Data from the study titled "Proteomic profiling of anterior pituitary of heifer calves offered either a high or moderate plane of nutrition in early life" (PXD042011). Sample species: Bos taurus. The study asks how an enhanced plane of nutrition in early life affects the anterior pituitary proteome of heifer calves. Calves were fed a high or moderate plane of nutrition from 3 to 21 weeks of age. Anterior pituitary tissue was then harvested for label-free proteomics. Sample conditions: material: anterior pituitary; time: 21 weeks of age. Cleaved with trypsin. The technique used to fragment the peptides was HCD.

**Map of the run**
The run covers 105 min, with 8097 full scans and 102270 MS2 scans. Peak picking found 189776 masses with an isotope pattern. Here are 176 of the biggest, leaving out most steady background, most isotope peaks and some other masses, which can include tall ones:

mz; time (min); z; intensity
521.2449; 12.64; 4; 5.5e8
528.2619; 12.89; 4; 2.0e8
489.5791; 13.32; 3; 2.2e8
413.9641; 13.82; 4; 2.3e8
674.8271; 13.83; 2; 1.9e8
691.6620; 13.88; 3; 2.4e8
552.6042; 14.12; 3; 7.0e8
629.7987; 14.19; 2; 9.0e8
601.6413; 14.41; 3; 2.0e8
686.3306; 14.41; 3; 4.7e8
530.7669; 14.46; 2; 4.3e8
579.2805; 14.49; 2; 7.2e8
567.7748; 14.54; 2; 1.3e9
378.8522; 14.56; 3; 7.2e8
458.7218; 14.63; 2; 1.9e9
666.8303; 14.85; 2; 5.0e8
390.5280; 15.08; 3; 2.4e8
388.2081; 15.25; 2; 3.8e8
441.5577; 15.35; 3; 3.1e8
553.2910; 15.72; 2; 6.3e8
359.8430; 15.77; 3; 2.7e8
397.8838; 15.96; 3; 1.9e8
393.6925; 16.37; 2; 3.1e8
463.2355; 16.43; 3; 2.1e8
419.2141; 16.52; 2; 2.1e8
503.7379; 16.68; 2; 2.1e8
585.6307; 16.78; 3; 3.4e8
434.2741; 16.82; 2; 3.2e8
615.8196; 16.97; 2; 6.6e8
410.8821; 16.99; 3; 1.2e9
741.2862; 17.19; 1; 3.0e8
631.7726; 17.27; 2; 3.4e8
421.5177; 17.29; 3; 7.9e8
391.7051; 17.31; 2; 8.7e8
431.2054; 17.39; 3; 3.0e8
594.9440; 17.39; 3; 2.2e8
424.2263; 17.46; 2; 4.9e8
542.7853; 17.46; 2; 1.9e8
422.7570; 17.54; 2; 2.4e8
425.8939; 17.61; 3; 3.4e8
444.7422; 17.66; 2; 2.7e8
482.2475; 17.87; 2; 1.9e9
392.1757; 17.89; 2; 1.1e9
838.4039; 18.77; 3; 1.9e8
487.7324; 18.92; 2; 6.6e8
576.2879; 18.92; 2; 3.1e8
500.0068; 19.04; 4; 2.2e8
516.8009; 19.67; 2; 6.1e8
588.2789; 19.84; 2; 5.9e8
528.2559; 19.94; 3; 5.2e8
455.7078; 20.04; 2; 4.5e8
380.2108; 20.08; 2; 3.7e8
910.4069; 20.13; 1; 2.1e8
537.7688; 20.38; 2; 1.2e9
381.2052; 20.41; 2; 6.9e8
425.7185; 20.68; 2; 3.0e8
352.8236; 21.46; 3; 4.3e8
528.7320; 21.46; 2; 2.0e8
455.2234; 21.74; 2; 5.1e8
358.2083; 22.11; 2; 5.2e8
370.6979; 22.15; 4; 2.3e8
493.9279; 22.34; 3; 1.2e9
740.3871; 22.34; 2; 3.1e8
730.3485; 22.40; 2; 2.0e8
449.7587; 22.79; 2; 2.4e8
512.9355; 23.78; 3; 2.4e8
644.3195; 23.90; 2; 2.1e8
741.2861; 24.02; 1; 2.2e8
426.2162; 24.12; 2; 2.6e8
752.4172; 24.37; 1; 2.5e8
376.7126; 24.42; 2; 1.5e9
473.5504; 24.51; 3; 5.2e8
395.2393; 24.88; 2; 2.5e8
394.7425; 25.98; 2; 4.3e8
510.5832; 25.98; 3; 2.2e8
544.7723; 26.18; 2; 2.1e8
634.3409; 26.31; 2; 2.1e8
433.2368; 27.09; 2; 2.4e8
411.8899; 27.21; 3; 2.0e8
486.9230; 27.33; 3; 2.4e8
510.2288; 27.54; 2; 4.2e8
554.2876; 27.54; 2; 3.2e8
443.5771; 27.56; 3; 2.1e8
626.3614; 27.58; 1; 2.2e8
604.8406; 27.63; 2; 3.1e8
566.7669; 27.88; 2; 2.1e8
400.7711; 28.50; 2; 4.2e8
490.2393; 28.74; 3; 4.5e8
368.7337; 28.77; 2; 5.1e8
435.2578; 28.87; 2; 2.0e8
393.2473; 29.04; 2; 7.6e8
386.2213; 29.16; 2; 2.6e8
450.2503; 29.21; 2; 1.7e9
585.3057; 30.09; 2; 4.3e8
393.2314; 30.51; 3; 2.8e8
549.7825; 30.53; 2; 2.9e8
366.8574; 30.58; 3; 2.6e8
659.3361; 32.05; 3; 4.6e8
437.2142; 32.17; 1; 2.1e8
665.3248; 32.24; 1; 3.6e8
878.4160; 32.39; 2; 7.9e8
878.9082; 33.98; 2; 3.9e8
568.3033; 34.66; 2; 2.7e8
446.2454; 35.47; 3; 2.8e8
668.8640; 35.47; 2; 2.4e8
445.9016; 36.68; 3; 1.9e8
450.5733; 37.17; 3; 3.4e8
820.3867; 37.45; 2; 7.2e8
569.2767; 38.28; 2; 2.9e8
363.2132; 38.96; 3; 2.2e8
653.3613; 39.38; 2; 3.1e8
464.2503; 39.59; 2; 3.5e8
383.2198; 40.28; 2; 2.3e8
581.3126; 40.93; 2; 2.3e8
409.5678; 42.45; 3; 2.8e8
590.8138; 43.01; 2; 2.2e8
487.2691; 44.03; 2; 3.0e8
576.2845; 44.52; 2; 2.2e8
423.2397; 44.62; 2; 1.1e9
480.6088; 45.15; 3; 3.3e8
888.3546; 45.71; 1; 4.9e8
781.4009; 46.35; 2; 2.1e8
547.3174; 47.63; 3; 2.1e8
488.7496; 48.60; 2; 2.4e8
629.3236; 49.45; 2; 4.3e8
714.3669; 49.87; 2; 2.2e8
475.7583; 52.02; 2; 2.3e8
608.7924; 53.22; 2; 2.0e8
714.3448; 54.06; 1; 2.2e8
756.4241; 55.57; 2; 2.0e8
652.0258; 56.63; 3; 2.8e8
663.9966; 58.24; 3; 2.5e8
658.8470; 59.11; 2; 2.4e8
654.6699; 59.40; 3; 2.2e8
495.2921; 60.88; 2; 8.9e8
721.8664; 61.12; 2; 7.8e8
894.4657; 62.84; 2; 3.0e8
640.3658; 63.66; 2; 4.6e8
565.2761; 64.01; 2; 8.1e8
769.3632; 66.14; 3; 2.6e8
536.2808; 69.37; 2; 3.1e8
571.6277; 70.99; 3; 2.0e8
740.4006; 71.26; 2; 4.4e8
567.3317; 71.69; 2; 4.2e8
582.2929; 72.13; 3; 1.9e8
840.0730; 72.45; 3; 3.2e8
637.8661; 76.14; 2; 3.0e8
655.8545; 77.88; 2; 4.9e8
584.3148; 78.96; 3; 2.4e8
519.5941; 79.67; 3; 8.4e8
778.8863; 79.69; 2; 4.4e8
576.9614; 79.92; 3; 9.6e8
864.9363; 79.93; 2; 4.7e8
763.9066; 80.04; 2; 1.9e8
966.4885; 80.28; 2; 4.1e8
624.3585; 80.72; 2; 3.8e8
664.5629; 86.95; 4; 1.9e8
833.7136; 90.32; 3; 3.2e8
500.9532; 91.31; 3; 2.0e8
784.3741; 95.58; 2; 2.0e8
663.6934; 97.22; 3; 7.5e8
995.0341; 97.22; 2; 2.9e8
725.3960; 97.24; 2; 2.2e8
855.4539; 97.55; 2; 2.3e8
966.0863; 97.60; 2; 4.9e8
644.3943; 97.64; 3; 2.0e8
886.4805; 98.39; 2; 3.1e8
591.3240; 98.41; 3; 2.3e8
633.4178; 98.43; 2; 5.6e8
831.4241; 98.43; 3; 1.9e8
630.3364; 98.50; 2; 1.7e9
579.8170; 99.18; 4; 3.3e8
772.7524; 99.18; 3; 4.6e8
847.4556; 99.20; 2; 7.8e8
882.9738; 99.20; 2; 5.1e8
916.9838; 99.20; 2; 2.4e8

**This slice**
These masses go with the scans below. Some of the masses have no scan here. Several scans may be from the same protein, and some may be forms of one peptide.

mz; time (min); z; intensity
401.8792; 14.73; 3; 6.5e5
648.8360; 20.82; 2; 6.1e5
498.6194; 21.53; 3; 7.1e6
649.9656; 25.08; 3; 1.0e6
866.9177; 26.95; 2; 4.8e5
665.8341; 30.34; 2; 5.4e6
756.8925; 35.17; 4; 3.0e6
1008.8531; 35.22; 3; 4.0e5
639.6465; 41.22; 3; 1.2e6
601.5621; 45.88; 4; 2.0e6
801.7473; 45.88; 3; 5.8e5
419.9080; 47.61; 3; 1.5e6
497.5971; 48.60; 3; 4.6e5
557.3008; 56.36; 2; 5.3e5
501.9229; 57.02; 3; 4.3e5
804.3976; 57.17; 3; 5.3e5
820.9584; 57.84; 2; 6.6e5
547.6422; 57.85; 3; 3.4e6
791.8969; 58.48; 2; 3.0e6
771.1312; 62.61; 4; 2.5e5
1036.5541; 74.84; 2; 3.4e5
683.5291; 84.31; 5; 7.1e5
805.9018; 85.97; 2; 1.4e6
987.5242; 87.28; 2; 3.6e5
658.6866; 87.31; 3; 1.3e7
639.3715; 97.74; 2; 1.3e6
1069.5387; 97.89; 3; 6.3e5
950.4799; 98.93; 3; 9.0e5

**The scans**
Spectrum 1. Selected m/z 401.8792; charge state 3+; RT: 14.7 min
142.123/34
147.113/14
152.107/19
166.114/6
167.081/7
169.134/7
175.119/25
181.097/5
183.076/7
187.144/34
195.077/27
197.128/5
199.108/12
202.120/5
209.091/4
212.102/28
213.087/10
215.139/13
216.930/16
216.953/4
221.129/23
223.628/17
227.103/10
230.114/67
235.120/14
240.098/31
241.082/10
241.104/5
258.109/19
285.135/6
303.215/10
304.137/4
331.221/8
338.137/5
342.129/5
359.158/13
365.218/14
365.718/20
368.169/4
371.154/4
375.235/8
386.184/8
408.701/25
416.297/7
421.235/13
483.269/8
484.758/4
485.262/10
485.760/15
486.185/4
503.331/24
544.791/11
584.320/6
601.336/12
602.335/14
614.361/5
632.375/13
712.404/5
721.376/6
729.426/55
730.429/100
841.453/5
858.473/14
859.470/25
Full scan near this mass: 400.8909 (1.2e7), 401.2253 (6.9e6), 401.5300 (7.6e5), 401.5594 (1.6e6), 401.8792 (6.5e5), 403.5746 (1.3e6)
Interpreted peaks:
m/z 175.119: y_1
m/z 183.076: b_2-NH3
m/z 483.269: y_4
m/z 584.320: y_5
m/z 721.376: b_7
Likeliest peptide: AQPSVHTPNPR
Probability: 0.90
Competing matches: none
From: Synaptojanin-1 (SYNJ1, A0A3Q1MIH5)
Looks chimeric with: LTQEPESIRK (3+, m/z 400.89): y_1 147.113, b_2 215.139, y_2 303.215, y_3 416.297, y_4 503.331, y_5 632.375, y_6 729.426, y_7 858.473

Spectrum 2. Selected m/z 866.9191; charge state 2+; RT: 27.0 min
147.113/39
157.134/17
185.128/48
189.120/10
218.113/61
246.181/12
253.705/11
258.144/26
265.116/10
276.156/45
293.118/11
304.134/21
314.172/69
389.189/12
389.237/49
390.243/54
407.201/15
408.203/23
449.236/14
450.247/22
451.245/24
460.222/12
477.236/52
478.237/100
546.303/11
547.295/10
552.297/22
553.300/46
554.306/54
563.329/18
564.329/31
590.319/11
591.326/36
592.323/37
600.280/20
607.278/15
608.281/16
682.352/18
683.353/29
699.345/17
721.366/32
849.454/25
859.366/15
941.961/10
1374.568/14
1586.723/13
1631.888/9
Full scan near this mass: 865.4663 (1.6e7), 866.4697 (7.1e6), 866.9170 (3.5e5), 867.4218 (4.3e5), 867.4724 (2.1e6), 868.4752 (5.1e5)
Interpreted peaks:
m/z 147.113: y_1
m/z 246.181: y_2
m/z 600.280: b_5
m/z 699.345: b_6
m/z 859.366: b_7
m/z 1374.568: b_12
m/z 1586.723: b_14
Likeliest peptide: DRVNDVC(cam)TNGQDLVK
Probability: 0.80
Competing matches: other (confidence 0.20)
From: Spectrin alpha chain, non-erythrocytic 1 (SPTAN1, A0A3Q1N827), if the peptide is right

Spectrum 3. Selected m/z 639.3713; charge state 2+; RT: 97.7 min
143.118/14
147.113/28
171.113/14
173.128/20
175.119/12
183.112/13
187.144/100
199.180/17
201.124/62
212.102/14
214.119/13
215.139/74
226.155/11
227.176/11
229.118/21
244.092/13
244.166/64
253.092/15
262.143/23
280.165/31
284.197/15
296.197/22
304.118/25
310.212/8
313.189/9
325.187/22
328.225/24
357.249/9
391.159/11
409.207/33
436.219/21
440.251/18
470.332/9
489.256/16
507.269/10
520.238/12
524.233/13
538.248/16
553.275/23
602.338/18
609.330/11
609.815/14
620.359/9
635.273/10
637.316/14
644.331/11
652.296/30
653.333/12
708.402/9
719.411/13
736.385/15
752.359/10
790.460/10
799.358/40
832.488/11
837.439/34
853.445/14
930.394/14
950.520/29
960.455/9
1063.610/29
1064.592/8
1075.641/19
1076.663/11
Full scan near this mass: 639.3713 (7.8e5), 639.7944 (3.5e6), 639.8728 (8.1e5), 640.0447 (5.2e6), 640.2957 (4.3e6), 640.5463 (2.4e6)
Interpreted peaks:
m/z 147.113: y_1
m/z 187.144: a_2
m/z 215.139: b_2
m/z 262.143: y_2
m/z 310.212: b_3-H2O
m/z 328.225: b_3
m/z 409.207: y_3
m/z 524.233: y_4
m/z 637.316: y_5
m/z 736.385: y_6
m/z 837.439: y_7
m/z 950.520: y_8
m/z 1063.610: y_9
Likeliest peptide: TLLLTVLDFDK
Probability: 0.99
Competing matches: none
From: Synaptotagmin-17 (SYT17, A0AAA9SUI1)

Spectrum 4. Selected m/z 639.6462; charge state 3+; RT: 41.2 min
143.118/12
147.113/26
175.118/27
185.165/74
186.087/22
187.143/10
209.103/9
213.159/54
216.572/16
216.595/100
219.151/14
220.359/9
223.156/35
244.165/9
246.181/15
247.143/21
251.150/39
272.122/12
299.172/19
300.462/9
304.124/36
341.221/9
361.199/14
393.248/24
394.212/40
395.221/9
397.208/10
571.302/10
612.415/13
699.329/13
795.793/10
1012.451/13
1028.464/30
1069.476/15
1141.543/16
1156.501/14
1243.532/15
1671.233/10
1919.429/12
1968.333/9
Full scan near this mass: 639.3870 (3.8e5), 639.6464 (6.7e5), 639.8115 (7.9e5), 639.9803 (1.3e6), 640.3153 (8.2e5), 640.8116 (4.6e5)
Interpreted peaks:
m/z 175.118: y_1
m/z 185.165: a_2
m/z 213.159: b_2
m/z 299.172: int IGQ
m/z 361.199: y_2
m/z 699.329: y_5
m/z 1012.451: y_8
m/z 1069.476: y_9
m/z 1156.501: y_10
m/z 1243.532: y_11
Likeliest peptide: IVIGQYSSGPSESNHWR
Probability: 0.99
Competing matches: none
From: Synaptotagmin-17 (SYT17, A0AAA9SUI1)

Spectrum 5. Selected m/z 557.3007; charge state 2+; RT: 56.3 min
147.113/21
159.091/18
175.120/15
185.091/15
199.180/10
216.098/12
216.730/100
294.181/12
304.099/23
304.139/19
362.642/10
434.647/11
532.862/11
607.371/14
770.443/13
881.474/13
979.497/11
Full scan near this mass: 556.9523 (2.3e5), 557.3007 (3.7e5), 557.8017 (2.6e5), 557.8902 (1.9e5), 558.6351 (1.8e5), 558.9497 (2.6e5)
Interpreted peaks:
m/z 147.113: y_1
m/z 216.098: b_2
m/z 294.181: y_2
m/z 770.443: y_6
m/z 881.474: y_7-NH3
Likeliest peptide: TNQYSILFK
Probability: 0.99
Competing matches: none
From: Superkiller complex protein 8 (SKIC8, Q32LN7)

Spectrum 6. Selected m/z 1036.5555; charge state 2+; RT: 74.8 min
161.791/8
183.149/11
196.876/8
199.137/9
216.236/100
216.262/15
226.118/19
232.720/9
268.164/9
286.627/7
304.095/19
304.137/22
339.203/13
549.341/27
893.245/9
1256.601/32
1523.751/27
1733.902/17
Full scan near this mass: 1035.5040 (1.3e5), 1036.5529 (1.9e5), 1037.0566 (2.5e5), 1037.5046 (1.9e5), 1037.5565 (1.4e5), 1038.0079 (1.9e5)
Interpreted peaks:
m/z 183.149: a_2
m/z 268.164: int PAV
m/z 339.203: b_3
m/z 549.341: b_5
m/z 1256.601: y_11
m/z 1523.751: y_14
m/z 1733.902: y_16
Likeliest peptide: LPQPLPAVPEELTEATPNR
Probability: 0.60
Competing matches: other (confidence 0.40)
From: Alpha-N-acetylglucosaminidase (NAGLU, G3MXZ7), if the peptide is right

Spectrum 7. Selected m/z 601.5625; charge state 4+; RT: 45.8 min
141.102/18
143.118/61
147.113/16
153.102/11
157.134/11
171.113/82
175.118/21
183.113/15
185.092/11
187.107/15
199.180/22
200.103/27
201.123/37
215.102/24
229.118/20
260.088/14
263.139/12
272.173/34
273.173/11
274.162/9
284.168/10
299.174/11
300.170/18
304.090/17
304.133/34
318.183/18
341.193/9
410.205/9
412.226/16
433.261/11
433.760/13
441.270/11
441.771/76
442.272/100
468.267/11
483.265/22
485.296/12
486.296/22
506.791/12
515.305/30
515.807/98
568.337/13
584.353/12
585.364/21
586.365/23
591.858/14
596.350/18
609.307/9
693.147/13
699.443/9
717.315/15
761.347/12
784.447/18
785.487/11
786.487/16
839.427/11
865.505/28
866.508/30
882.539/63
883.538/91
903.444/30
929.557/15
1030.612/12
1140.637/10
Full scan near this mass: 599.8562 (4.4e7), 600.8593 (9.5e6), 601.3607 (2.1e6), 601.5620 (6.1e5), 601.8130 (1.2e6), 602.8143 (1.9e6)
Interpreted peaks:
m/z 147.113: y_1
m/z 201.123: a_2
m/z 229.118: b_2
m/z 284.168: y_2
m/z 341.193: y_3
m/z 410.205: b_4-H2O
m/z 412.226: y_4
m/z 483.265: y_5
m/z 596.350: y_6
m/z 609.307: b_6-H2O
m/z 839.427: y_17²⁺
m/z 1140.637: y_12
Likeliest peptide: EVAQQAVDADVHTVGVSTLAAGHK
Probability: 0.90
Competing matches: none
From: Methylmalonyl-CoA mutase, mitochondrial (MMUT, Q9GK13)

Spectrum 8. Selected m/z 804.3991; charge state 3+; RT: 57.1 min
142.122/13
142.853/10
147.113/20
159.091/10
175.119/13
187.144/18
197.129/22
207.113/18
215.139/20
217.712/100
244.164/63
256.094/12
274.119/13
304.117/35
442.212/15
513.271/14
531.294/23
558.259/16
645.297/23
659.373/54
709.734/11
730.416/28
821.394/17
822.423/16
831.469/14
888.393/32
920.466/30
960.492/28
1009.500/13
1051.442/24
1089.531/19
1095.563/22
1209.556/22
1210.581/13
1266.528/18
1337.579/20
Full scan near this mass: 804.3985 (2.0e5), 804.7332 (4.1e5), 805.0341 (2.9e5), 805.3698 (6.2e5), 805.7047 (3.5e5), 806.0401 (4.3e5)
Interpreted peaks:
m/z 147.113: y_1
m/z 207.113: a_2
m/z 244.164: y_2
m/z 659.373: y_7
m/z 730.416: y_8
m/z 821.394: b_7
m/z 831.469: y_9
m/z 920.466: b_8
m/z 960.492: y_10
m/z 1089.531: y_11
m/z 1209.556: b_11
Likeliest peptide: SFSKEELVSSDLEETAGTGSLPK
Probability: 0.90
Competing matches: none
From: Nucleolar protein 56 (NOP56, Q3SZ63)

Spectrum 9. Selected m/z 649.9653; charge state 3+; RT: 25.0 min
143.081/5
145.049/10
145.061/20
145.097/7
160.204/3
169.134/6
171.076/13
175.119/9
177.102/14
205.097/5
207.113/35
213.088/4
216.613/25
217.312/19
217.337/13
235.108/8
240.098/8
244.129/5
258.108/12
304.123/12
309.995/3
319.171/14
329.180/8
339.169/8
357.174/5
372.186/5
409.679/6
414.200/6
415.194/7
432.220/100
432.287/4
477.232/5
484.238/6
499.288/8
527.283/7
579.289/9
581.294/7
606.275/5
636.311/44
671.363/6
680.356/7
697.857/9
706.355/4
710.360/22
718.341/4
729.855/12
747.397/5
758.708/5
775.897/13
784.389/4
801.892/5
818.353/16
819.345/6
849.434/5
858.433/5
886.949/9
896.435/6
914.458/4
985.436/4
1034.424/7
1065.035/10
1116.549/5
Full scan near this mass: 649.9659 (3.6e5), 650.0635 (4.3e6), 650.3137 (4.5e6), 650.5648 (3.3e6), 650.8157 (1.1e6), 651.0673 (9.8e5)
Interpreted peaks:
m/z 207.113: a_2
m/z 235.108: b_2
m/z 244.129: y_2-NH3
m/z 372.186: y_3-H2O
m/z 409.679: y_7²⁺
m/z 477.232: y_4
m/z 606.275: y_5
m/z 718.341: b_6
m/z 818.353: y_7
m/z 914.458: b_8
m/z 1034.424: y_9
Likeliest peptide: SFPKEEPVTDPDESENK
Probability: 0.90
Competing matches: none
From: Nucleolar protein 56 (NOP56, Q3SZ63)

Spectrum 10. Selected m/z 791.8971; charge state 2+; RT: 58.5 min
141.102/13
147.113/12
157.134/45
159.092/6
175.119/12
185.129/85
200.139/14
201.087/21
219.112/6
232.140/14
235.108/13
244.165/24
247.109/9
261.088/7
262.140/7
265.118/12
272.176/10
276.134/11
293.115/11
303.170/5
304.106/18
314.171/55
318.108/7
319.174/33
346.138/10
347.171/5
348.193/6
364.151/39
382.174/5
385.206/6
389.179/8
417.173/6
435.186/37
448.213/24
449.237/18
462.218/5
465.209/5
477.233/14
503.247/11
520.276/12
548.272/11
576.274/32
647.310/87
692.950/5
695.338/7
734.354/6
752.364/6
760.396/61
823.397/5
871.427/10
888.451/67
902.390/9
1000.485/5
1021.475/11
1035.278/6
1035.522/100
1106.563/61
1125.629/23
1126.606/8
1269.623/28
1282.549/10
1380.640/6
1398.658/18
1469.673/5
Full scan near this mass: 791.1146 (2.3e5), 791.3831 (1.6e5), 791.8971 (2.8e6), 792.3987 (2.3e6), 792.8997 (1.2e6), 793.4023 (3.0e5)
Interpreted peaks:
m/z 157.134: a_2
m/z 175.119: y_1
m/z 185.129: b_2
m/z 201.087: int AE
m/z 219.112: int AF
m/z 232.140: y_2
m/z 235.108: int YA
m/z 265.118: int EY-CO
m/z 276.134: int FQ
m/z 293.115: int EY
m/z 314.171: b_3
m/z 319.174: y_3
m/z 346.138: int AEY-H2O
m/z 347.171: int AFQ
m/z 364.151: int AEY
m/z 382.174: int YAF
m/z 435.186: int AEYA
m/z 448.213: y_4
m/z 449.237: a_4
m/z 477.233: b_4
m/z 520.276: a_5
m/z 548.272: b_5
m/z 576.274: y_5
m/z 647.310: y_6
m/z 695.338: b_6
m/z 760.396: y_7
m/z 823.397: b_7
m/z 871.427: y_8-NH3
m/z 888.451: y_8
m/z 1035.522: y_9
m/z 1106.563: y_10
m/z 1269.623: y_11
m/z 1380.640: y_12-H2O
m/z 1398.658: y_12
Likeliest peptide: IAEYAFQLAQESGR
Probability: 0.99
Competing matches: none
From: Isocitrate dehydrogenase [NAD] subunit gamma, mitochondrial (IDH3G, Q58CP0)

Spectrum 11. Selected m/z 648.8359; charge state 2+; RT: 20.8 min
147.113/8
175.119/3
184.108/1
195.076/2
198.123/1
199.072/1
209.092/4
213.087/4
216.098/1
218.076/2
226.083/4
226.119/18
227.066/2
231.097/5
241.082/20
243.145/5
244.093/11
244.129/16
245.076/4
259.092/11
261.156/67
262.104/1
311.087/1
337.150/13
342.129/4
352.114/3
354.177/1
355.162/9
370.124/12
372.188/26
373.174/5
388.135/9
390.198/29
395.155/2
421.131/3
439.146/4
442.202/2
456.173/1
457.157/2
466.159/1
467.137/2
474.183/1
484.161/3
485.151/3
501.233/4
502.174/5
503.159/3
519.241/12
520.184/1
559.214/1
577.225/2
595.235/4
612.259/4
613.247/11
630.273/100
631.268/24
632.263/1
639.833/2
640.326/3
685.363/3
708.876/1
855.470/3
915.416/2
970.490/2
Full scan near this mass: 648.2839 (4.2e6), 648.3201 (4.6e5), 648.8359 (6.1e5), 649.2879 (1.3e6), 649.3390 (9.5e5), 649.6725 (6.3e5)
Interpreted peaks:
m/z 175.119: y_1
m/z 216.098: a_2
m/z 226.083: b_2-H2O
m/z 227.066: b_2-NH3
m/z 244.093: b_2
m/z 354.177: b_3-H2O
m/z 355.162: b_3-NH3
m/z 372.188: b_3
m/z 501.233: b_4
m/z 612.259: b_5-H2O
m/z 613.247: b_5-NH3
m/z 630.273: b_5
m/z 639.833: p-H2O²⁺
m/z 640.326: p-NH3²⁺
Likeliest peptide: ENKEENKHIR
Probability: 0.90
Competing matches: none
From: CASP8-associated protein 2 (CASP8AP2, A0A3Q1M7C3)

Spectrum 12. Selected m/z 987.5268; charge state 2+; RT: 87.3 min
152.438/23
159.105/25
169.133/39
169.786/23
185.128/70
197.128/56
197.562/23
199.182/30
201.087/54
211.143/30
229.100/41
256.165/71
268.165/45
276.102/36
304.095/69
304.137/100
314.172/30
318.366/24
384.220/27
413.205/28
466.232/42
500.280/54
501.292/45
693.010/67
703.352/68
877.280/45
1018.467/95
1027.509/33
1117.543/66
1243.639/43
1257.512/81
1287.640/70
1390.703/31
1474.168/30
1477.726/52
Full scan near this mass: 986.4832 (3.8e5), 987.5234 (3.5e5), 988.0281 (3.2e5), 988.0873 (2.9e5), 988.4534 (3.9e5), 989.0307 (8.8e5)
Interpreted peaks:
m/z 185.128: b_2
m/z 256.165: b_3
m/z 703.352: y_7
m/z 1027.509: b_10-H2O
m/z 1243.639: y_12
m/z 1390.703: y_13
m/z 1477.726: y_14
Likeliest peptide: IAALQSFADQLIAGGHYAK
Probability: 0.90
Competing matches: none
From: Spectrin alpha chain, non-erythrocytic 1 (SPTAN1, A0A3Q1N827)

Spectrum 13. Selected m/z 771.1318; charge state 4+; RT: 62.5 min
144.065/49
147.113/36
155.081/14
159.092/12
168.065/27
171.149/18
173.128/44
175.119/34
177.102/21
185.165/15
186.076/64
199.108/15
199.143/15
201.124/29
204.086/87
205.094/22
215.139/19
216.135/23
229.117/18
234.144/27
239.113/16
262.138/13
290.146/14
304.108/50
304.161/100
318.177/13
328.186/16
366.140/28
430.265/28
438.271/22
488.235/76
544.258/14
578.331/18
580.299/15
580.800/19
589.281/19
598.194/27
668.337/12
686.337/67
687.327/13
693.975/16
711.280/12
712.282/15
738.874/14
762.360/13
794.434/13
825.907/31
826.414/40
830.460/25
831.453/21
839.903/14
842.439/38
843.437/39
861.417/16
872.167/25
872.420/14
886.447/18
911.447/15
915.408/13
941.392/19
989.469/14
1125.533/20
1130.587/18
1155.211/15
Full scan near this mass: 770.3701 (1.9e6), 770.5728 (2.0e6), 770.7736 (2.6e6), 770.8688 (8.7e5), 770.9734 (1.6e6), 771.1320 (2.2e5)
Interpreted peaks: no ion series assigned
Likeliest peptide: no confident match

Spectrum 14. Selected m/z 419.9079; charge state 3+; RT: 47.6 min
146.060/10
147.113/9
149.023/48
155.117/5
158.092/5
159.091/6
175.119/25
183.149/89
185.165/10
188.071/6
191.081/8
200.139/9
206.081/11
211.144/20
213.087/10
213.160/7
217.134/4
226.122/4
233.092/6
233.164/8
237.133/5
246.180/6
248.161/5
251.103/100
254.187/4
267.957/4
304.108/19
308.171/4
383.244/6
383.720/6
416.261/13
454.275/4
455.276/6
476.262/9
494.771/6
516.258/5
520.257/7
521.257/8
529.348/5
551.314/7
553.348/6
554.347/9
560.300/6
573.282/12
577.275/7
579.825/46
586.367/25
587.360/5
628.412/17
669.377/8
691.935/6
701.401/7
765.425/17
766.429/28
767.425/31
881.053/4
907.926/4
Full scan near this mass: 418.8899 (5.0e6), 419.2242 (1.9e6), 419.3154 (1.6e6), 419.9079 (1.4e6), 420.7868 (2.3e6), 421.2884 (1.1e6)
Interpreted peaks:
m/z 158.092: y_1-NH3
m/z 175.119: y_1
m/z 416.261: y_3
m/z 494.771: y_8²⁺
m/z 529.348: y_4
m/z 551.314: y_9²⁺
m/z 579.825: y_10²⁺
m/z 586.367: y_5
m/z 701.401: y_6
Likeliest peptide: VGLMRN(deam)GIQIR
Probability: 0.98
Competing matches: none
From: Protein HP-25 homolog 1 (Q2KIX7)

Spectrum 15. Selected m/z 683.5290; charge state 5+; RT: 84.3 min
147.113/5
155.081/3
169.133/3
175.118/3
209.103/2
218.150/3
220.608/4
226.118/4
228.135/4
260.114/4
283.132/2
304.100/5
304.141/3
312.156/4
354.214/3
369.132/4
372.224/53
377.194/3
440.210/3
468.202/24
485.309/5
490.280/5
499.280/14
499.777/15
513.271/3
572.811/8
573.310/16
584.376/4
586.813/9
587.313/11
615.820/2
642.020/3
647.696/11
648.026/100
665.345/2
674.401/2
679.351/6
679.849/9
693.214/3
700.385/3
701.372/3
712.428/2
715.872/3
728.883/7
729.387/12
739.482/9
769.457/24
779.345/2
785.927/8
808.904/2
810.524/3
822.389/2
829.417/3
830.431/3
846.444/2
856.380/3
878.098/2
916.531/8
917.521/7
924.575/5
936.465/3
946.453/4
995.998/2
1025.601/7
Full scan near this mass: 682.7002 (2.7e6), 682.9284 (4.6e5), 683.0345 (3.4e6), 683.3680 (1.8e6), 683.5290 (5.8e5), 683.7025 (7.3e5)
Interpreted peaks:
m/z 175.118: y_1
m/z 209.103: b_2
m/z 283.132: b_5²⁺
m/z 369.132: b_3
m/z 468.202: b_4
m/z 490.280: y_4
m/z 674.401: y_6
m/z 715.872: y_12²⁺
m/z 779.345: b_7
m/z 808.904: y_14²⁺
m/z 878.098: y_23³⁺
m/z 946.453: y_17²⁺
m/z 995.998: y_18²⁺
Likeliest peptide: HAC(cam)VPVDFEEVHVSSTADEEDIRNAIMAIR via the M+3 peak
Probability: 0.90
Competing matches: none
From: Isocitrate dehydrogenase [NAD] subunit gamma, mitochondrial (IDH3G, Q58CP0)

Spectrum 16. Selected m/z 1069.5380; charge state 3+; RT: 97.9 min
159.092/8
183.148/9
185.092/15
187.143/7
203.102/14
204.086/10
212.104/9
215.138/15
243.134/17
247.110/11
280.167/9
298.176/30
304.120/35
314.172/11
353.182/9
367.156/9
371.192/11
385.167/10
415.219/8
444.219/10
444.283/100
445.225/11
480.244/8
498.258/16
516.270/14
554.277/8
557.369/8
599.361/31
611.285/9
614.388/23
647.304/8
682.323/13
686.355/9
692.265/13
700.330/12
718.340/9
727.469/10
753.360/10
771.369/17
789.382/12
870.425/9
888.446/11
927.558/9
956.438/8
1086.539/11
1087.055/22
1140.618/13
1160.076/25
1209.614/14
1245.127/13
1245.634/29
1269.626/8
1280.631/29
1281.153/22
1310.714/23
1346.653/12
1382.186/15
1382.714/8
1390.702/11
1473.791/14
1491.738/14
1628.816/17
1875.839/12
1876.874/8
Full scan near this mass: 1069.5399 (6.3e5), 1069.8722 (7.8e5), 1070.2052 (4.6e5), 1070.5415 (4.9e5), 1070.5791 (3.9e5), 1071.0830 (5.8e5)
Interpreted peaks:
m/z 185.092: b_2-H2O
m/z 187.143: int TI-CO
m/z 203.102: b_2
m/z 215.138: int TI
m/z 243.134: int IE
m/z 298.176: b_3-H2O
m/z 314.172: int IEA
m/z 371.192: int EALG
m/z 415.219: int TIEA
m/z 444.283: y_4
m/z 445.225: b_4
m/z 498.258: b_5-H2O
m/z 516.270: b_5
m/z 557.369: y_5
m/z 614.388: y_6
m/z 647.304: b_6
m/z 700.330: b_7-H2O
m/z 718.340: b_7
m/z 727.469: y_7
m/z 771.369: b_8-H2O
m/z 789.382: b_8
m/z 870.425: b_9-H2O
m/z 888.446: b_9
m/z 927.558: y_9
m/z 1086.539: y_21²⁺
m/z 1160.076: y_22²⁺
m/z 1209.614: y_23²⁺
m/z 1245.127: y_24²⁺
m/z 1245.634: y_24²⁺ iso1
m/z 1280.631: y_25²⁺
m/z 1382.186: b_27²⁺
m/z 1390.702: y_13
m/z 1628.816: y_15
Likeliest peptide: TTIEAMAAVFGGTQSLHTNSFDEALGLPTVK
Probability: 0.99
Competing matches: none
From: Methylmalonyl-CoA mutase, mitochondrial (MMUT, Q9GK13)

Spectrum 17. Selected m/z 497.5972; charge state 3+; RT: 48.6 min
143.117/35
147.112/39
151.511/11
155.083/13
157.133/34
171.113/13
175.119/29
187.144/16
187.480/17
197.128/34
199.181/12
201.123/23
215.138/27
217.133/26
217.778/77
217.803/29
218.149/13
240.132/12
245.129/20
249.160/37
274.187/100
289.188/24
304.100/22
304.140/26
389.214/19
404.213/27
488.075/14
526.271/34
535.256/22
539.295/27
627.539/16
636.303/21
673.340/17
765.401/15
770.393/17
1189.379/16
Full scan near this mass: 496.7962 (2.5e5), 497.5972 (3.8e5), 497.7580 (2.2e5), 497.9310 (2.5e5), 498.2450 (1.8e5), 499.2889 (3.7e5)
Interpreted peaks:
m/z 147.112: y_1
m/z 201.123: y_2-NH3
m/z 215.138: a_2
m/z 218.149: y_2
m/z 289.188: y_3
m/z 404.213: y_4
m/z 535.256: y_5
m/z 636.303: y_6
Likeliest peptide: LEKLEELTMDAAK
Probability: 0.99
Competing matches: none
From: Nucleolar protein 56 (NOP56, Q3SZ63)

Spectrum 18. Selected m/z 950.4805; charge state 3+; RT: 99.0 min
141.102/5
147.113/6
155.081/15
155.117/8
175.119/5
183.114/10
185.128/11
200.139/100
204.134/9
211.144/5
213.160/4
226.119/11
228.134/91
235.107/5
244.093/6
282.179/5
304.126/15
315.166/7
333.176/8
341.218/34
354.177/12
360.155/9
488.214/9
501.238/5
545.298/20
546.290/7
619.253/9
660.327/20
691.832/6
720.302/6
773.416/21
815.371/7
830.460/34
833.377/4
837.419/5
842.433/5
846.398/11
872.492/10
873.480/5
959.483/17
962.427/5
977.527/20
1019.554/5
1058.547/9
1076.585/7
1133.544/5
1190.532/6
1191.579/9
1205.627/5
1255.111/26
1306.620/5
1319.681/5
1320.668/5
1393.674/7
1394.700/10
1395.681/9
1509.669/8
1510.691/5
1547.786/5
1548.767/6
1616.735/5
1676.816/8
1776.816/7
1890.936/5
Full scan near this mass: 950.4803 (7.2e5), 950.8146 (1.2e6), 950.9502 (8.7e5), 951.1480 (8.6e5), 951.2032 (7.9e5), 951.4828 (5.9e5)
Interpreted peaks:
m/z 147.113: y_1
m/z 200.139: a_2
m/z 211.144: int IP
m/z 228.134: b_2
m/z 244.093: int DQ
m/z 341.218: b_3
m/z 360.155: int PFD
m/z 488.214: int PFDQ
m/z 619.253: int PFDQM
m/z 720.302: int PFDQMT
m/z 830.460: y_7
m/z 959.483: b_8
m/z 977.527: y_8
m/z 1076.585: y_9
m/z 1205.627: y_10
m/z 1255.111: y_21²⁺
m/z 1319.681: y_11
m/z 1547.786: y_13
m/z 1676.816: y_14
m/z 1890.936: y_16
Likeliest peptide: NIIPFDQMTIEDLNEVFPETKLDK
Probability: 0.90
Competing matches: none
From: ATP synthase peripheral stalk subunit d, mitochondrial (ATP5PD, P13620)

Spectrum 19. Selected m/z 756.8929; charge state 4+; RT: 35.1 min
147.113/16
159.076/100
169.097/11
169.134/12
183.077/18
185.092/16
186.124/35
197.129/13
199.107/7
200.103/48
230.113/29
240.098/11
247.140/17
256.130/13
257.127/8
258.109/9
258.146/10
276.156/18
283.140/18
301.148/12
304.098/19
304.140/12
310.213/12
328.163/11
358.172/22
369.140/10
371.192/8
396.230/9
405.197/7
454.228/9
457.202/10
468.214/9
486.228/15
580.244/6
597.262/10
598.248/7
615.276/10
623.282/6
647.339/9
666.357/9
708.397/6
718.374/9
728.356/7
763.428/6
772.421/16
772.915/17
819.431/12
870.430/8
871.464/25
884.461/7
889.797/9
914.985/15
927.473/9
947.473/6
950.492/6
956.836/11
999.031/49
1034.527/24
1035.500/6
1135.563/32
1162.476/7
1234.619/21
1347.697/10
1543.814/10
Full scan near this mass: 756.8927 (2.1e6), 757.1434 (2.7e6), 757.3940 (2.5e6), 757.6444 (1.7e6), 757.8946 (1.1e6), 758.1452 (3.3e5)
Interpreted peaks:
m/z 147.113: y_1
m/z 159.076: b_2
m/z 169.097: int PA
m/z 169.134: int PV-CO
m/z 185.092: int SP
m/z 186.124: int GK
m/z 197.129: int PV
m/z 199.107: int PT
m/z 200.103: int AQ
m/z 230.113: b_3
m/z 240.098: int QE-H2O
m/z 256.130: int PAS
m/z 257.127: int QQ
m/z 258.109: int QE
m/z 258.146: y_2-H2O
m/z 276.156: y_2
m/z 301.148: int DGK
m/z 310.213: int PVI
m/z 328.163: int AQQ
m/z 358.172: b_4
m/z 371.192: int QEL
m/z 405.197: y_3
m/z 454.228: int PASPT
m/z 457.202: int AQQE
m/z 468.214: b_5-H2O
m/z 486.228: b_5
m/z 597.262: b_6-H2O
m/z 598.248: b_6-NH3
m/z 615.276: b_6
m/z 647.339: y_5
m/z 666.357: y_19³⁺
m/z 718.374: y_6
m/z 728.356: b_7
m/z 772.421: y_14²⁺
m/z 819.431: y_7
m/z 871.464: y_16²⁺
m/z 889.797: y_25³⁺
m/z 914.985: y_17²⁺
m/z 947.473: y_8
m/z 950.492: y_18²⁺
m/z 999.031: y_19²⁺
m/z 1135.563: y_10
m/z 1234.619: y_11
m/z 1347.697: y_12
m/z 1543.814: y_14
Likeliest peptide: SAAQQELDGKPASPTPVIVTSQTANKEEK
Probability: 0.99
Competing matches: none
From: Coatomer subunit beta' (COPB2, P35605)

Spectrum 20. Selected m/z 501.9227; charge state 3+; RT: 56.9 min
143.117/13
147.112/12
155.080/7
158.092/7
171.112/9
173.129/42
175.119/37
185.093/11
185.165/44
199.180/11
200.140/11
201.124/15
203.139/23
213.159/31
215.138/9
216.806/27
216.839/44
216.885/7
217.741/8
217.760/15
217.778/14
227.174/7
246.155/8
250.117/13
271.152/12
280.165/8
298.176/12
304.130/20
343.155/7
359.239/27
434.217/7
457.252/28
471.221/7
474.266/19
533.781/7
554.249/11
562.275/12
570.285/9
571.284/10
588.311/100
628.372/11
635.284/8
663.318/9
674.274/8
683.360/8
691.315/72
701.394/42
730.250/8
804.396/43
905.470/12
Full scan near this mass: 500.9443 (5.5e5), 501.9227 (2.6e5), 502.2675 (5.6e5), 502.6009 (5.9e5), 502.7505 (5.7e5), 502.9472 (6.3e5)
Interpreted peaks: no ion series assigned
Likeliest peptide: none found
Some peaks fit a peptide that may have been co-isolated: NRYQELINDIAR (3+, m/z 502.27): y_1 175.119, y_2 246.155, b_2 271.152, y_3 359.239, b_3 434.217, y_4 474.266, b_4 562.275, y_5 588.311, b_5 691.315, y_6 701.394, b_6 804.396

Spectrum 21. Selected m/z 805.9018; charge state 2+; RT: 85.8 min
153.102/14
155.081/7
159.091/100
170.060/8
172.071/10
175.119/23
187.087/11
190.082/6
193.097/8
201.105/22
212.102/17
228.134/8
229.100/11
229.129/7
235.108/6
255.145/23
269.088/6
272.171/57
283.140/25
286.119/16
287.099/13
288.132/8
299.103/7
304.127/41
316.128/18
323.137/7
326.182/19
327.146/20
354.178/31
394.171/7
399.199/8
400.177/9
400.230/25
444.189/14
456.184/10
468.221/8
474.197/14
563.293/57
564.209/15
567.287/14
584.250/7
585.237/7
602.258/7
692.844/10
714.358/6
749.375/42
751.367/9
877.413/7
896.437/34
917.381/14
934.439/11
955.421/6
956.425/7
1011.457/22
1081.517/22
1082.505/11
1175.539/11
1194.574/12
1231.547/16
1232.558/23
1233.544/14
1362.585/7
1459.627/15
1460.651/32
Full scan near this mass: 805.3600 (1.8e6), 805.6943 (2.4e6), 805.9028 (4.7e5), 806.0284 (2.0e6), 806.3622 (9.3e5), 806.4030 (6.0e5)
Interpreted peaks:
m/z 172.071: y_2-H2O
m/z 190.082: y_2
m/z 287.099: y_3-NH3
m/z 304.127: y_3
m/z 399.199: y_4-H2O
m/z 400.177: y_4-NH3
m/z 468.221: b_5
m/z 567.287: b_6
m/z 714.358: b_7
m/z 877.413: b_8
m/z 934.439: b_9
m/z 1081.517: b_10
m/z 1194.574: b_11
Likeliest peptide: GTTHAVFYGFLLNGN
Probability: 0.90
Competing matches: none
From: Protein HP-25 homolog 1 (Q2KIX7)

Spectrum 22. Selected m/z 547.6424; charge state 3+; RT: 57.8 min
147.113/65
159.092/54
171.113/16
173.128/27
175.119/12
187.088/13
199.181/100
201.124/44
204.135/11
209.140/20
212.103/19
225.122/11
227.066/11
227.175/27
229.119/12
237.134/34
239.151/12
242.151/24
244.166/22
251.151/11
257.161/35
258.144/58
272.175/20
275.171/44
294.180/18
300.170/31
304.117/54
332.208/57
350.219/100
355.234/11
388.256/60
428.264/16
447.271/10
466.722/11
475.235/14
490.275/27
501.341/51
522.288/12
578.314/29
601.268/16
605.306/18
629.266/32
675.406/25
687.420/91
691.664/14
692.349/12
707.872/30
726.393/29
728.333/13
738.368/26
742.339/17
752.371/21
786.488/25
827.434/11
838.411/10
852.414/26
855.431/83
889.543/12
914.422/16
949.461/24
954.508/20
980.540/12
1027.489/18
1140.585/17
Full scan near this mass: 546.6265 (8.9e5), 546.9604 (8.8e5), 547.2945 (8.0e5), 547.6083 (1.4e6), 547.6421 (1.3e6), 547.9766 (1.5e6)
Interpreted peaks:
m/z 147.113: y_1
m/z 159.092: W immonium
m/z 199.181: a_2
m/z 201.124: int LD-CO
m/z 227.175: b_2
m/z 229.119: int LD
m/z 242.151: int IQ
m/z 257.161: y_2-H2O
m/z 258.144: y_2-NH3
m/z 272.175: int WL-CO
m/z 275.171: y_2
m/z 300.170: int WL
m/z 355.234: int LIQ
m/z 388.256: y_3
m/z 501.341: y_4
m/z 687.420: y_5
m/z 707.872: y_11²⁺
m/z 726.393: b_6
m/z 786.488: y_6
m/z 827.434: a_7
m/z 838.411: b_7-NH3
m/z 855.431: b_7
m/z 954.508: b_8
m/z 1140.585: b_9
Likeliest peptide: LLDRNNEVWLIQK
Probability: 0.99
Competing matches: none
From: Heme-binding protein 2 (HEBP2, E1BFP1)
Looks chimeric with: HVIPMNPNTDDLFK (3+, m/z 547.61): b_2 237.134, y_2 294.180, b_3 350.219, b_4 447.271, b_5 578.314, y_6 738.368, y_7 852.414, y_8 949.461

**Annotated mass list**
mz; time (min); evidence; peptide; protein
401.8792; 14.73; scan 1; AQPSVHTPNPR; SYNJ1
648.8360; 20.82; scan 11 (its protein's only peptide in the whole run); ENKEENKHIR; CASP8AP2 (rests on one peptide)
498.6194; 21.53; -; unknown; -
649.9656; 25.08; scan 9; SFPKEEPVTDPDESENK; NOP56
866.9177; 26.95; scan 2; DRVNDVC(cam)TNGQDLVK (uncertain); SPTAN1, if the peptide is right
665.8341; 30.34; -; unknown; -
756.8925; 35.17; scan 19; SAAQQELDGKPASPTPVIVTSQTANKEEK; COPB2
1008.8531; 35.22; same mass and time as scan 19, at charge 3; SAAQQELDGKPASPTPVIVTSQTANKEEK; COPB2
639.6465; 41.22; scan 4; IVIGQYSSGPSESNHWR; SYT17
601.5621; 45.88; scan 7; EVAQQAVDADVHTVGVSTLAAGHK; MMUT
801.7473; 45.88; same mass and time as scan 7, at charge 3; EVAQQAVDADVHTVGVSTLAAGHK; MMUT
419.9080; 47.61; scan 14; VGLMRN(deam)GIQIR; Protein HP-25 homolog 1 (Q2KIX7)
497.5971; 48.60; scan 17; LEKLEELTMDAAK; NOP56
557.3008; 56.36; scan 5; TNQYSILFK; SKIC8
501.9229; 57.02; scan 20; unknown; -
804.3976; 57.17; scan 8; SFSKEELVSSDLEETAGTGSLPK; NOP56
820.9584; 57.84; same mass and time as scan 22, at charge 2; LLDRNNEVWLIQK; HEBP2
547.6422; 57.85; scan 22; LLDRNNEVWLIQK; HEBP2
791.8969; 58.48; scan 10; IAEYAFQLAQESGR; IDH3G
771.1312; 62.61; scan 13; unknown; -
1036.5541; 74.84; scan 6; LPQPLPAVPEELTEATPNR (uncertain); NAGLU, if the peptide is right
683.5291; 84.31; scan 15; HAC(cam)VPVDFEEVHVSSTADEEDIRNAIMAIR via the M+3 peak; IDH3G
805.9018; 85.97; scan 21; GTTHAVFYGFLLNGN; Protein HP-25 homolog 1 (Q2KIX7)
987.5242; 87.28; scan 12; IAALQSFADQLIAGGHYAK; SPTAN1
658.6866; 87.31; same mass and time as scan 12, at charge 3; IAALQSFADQLIAGGHYAK; SPTAN1
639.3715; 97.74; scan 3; TLLLTVLDFDK; SYT17
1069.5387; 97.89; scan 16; TTIEAMAAVFGGTQSLHTNSFDEALGLPTVK; MMUT
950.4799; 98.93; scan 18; NIIPFDQMTIEDLNEVFPETKLDK; ATP5PD

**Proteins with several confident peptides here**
- Scans 3 and 4: 2 peptides of Synaptotagmin-17 (SYT17, A0AAA9SUI1). These scans cover residues 306-316 and 458-474 of its 507 residues.
- Scans 7 and 16: 2 peptides of Methylmalonyl-CoA mutase, mitochondrial (MMUT, Q9GK13). These scans cover residues 370-400 and 656-679 of its 750 residues.
- Scans 8, 9 and 17: 3 peptides of Nucleolar protein 56 (NOP56, Q3SZ63). These scans cover residues 228-240, 510-532 and 536-552 of its 596 residues.
- Scans 10 and 15: 2 peptides of Isocitrate dehydrogenase [NAD] subunit gamma, mitochondrial (IDH3G, Q58CP0). These scans cover residues 78-107 and 199-212 of its 392 residues.
- Scans 14 and 21: 2 peptides of Protein HP-25 homolog 1 (Q2KIX7). These scans cover residues 147-157 and 198-212 of its 212 residues.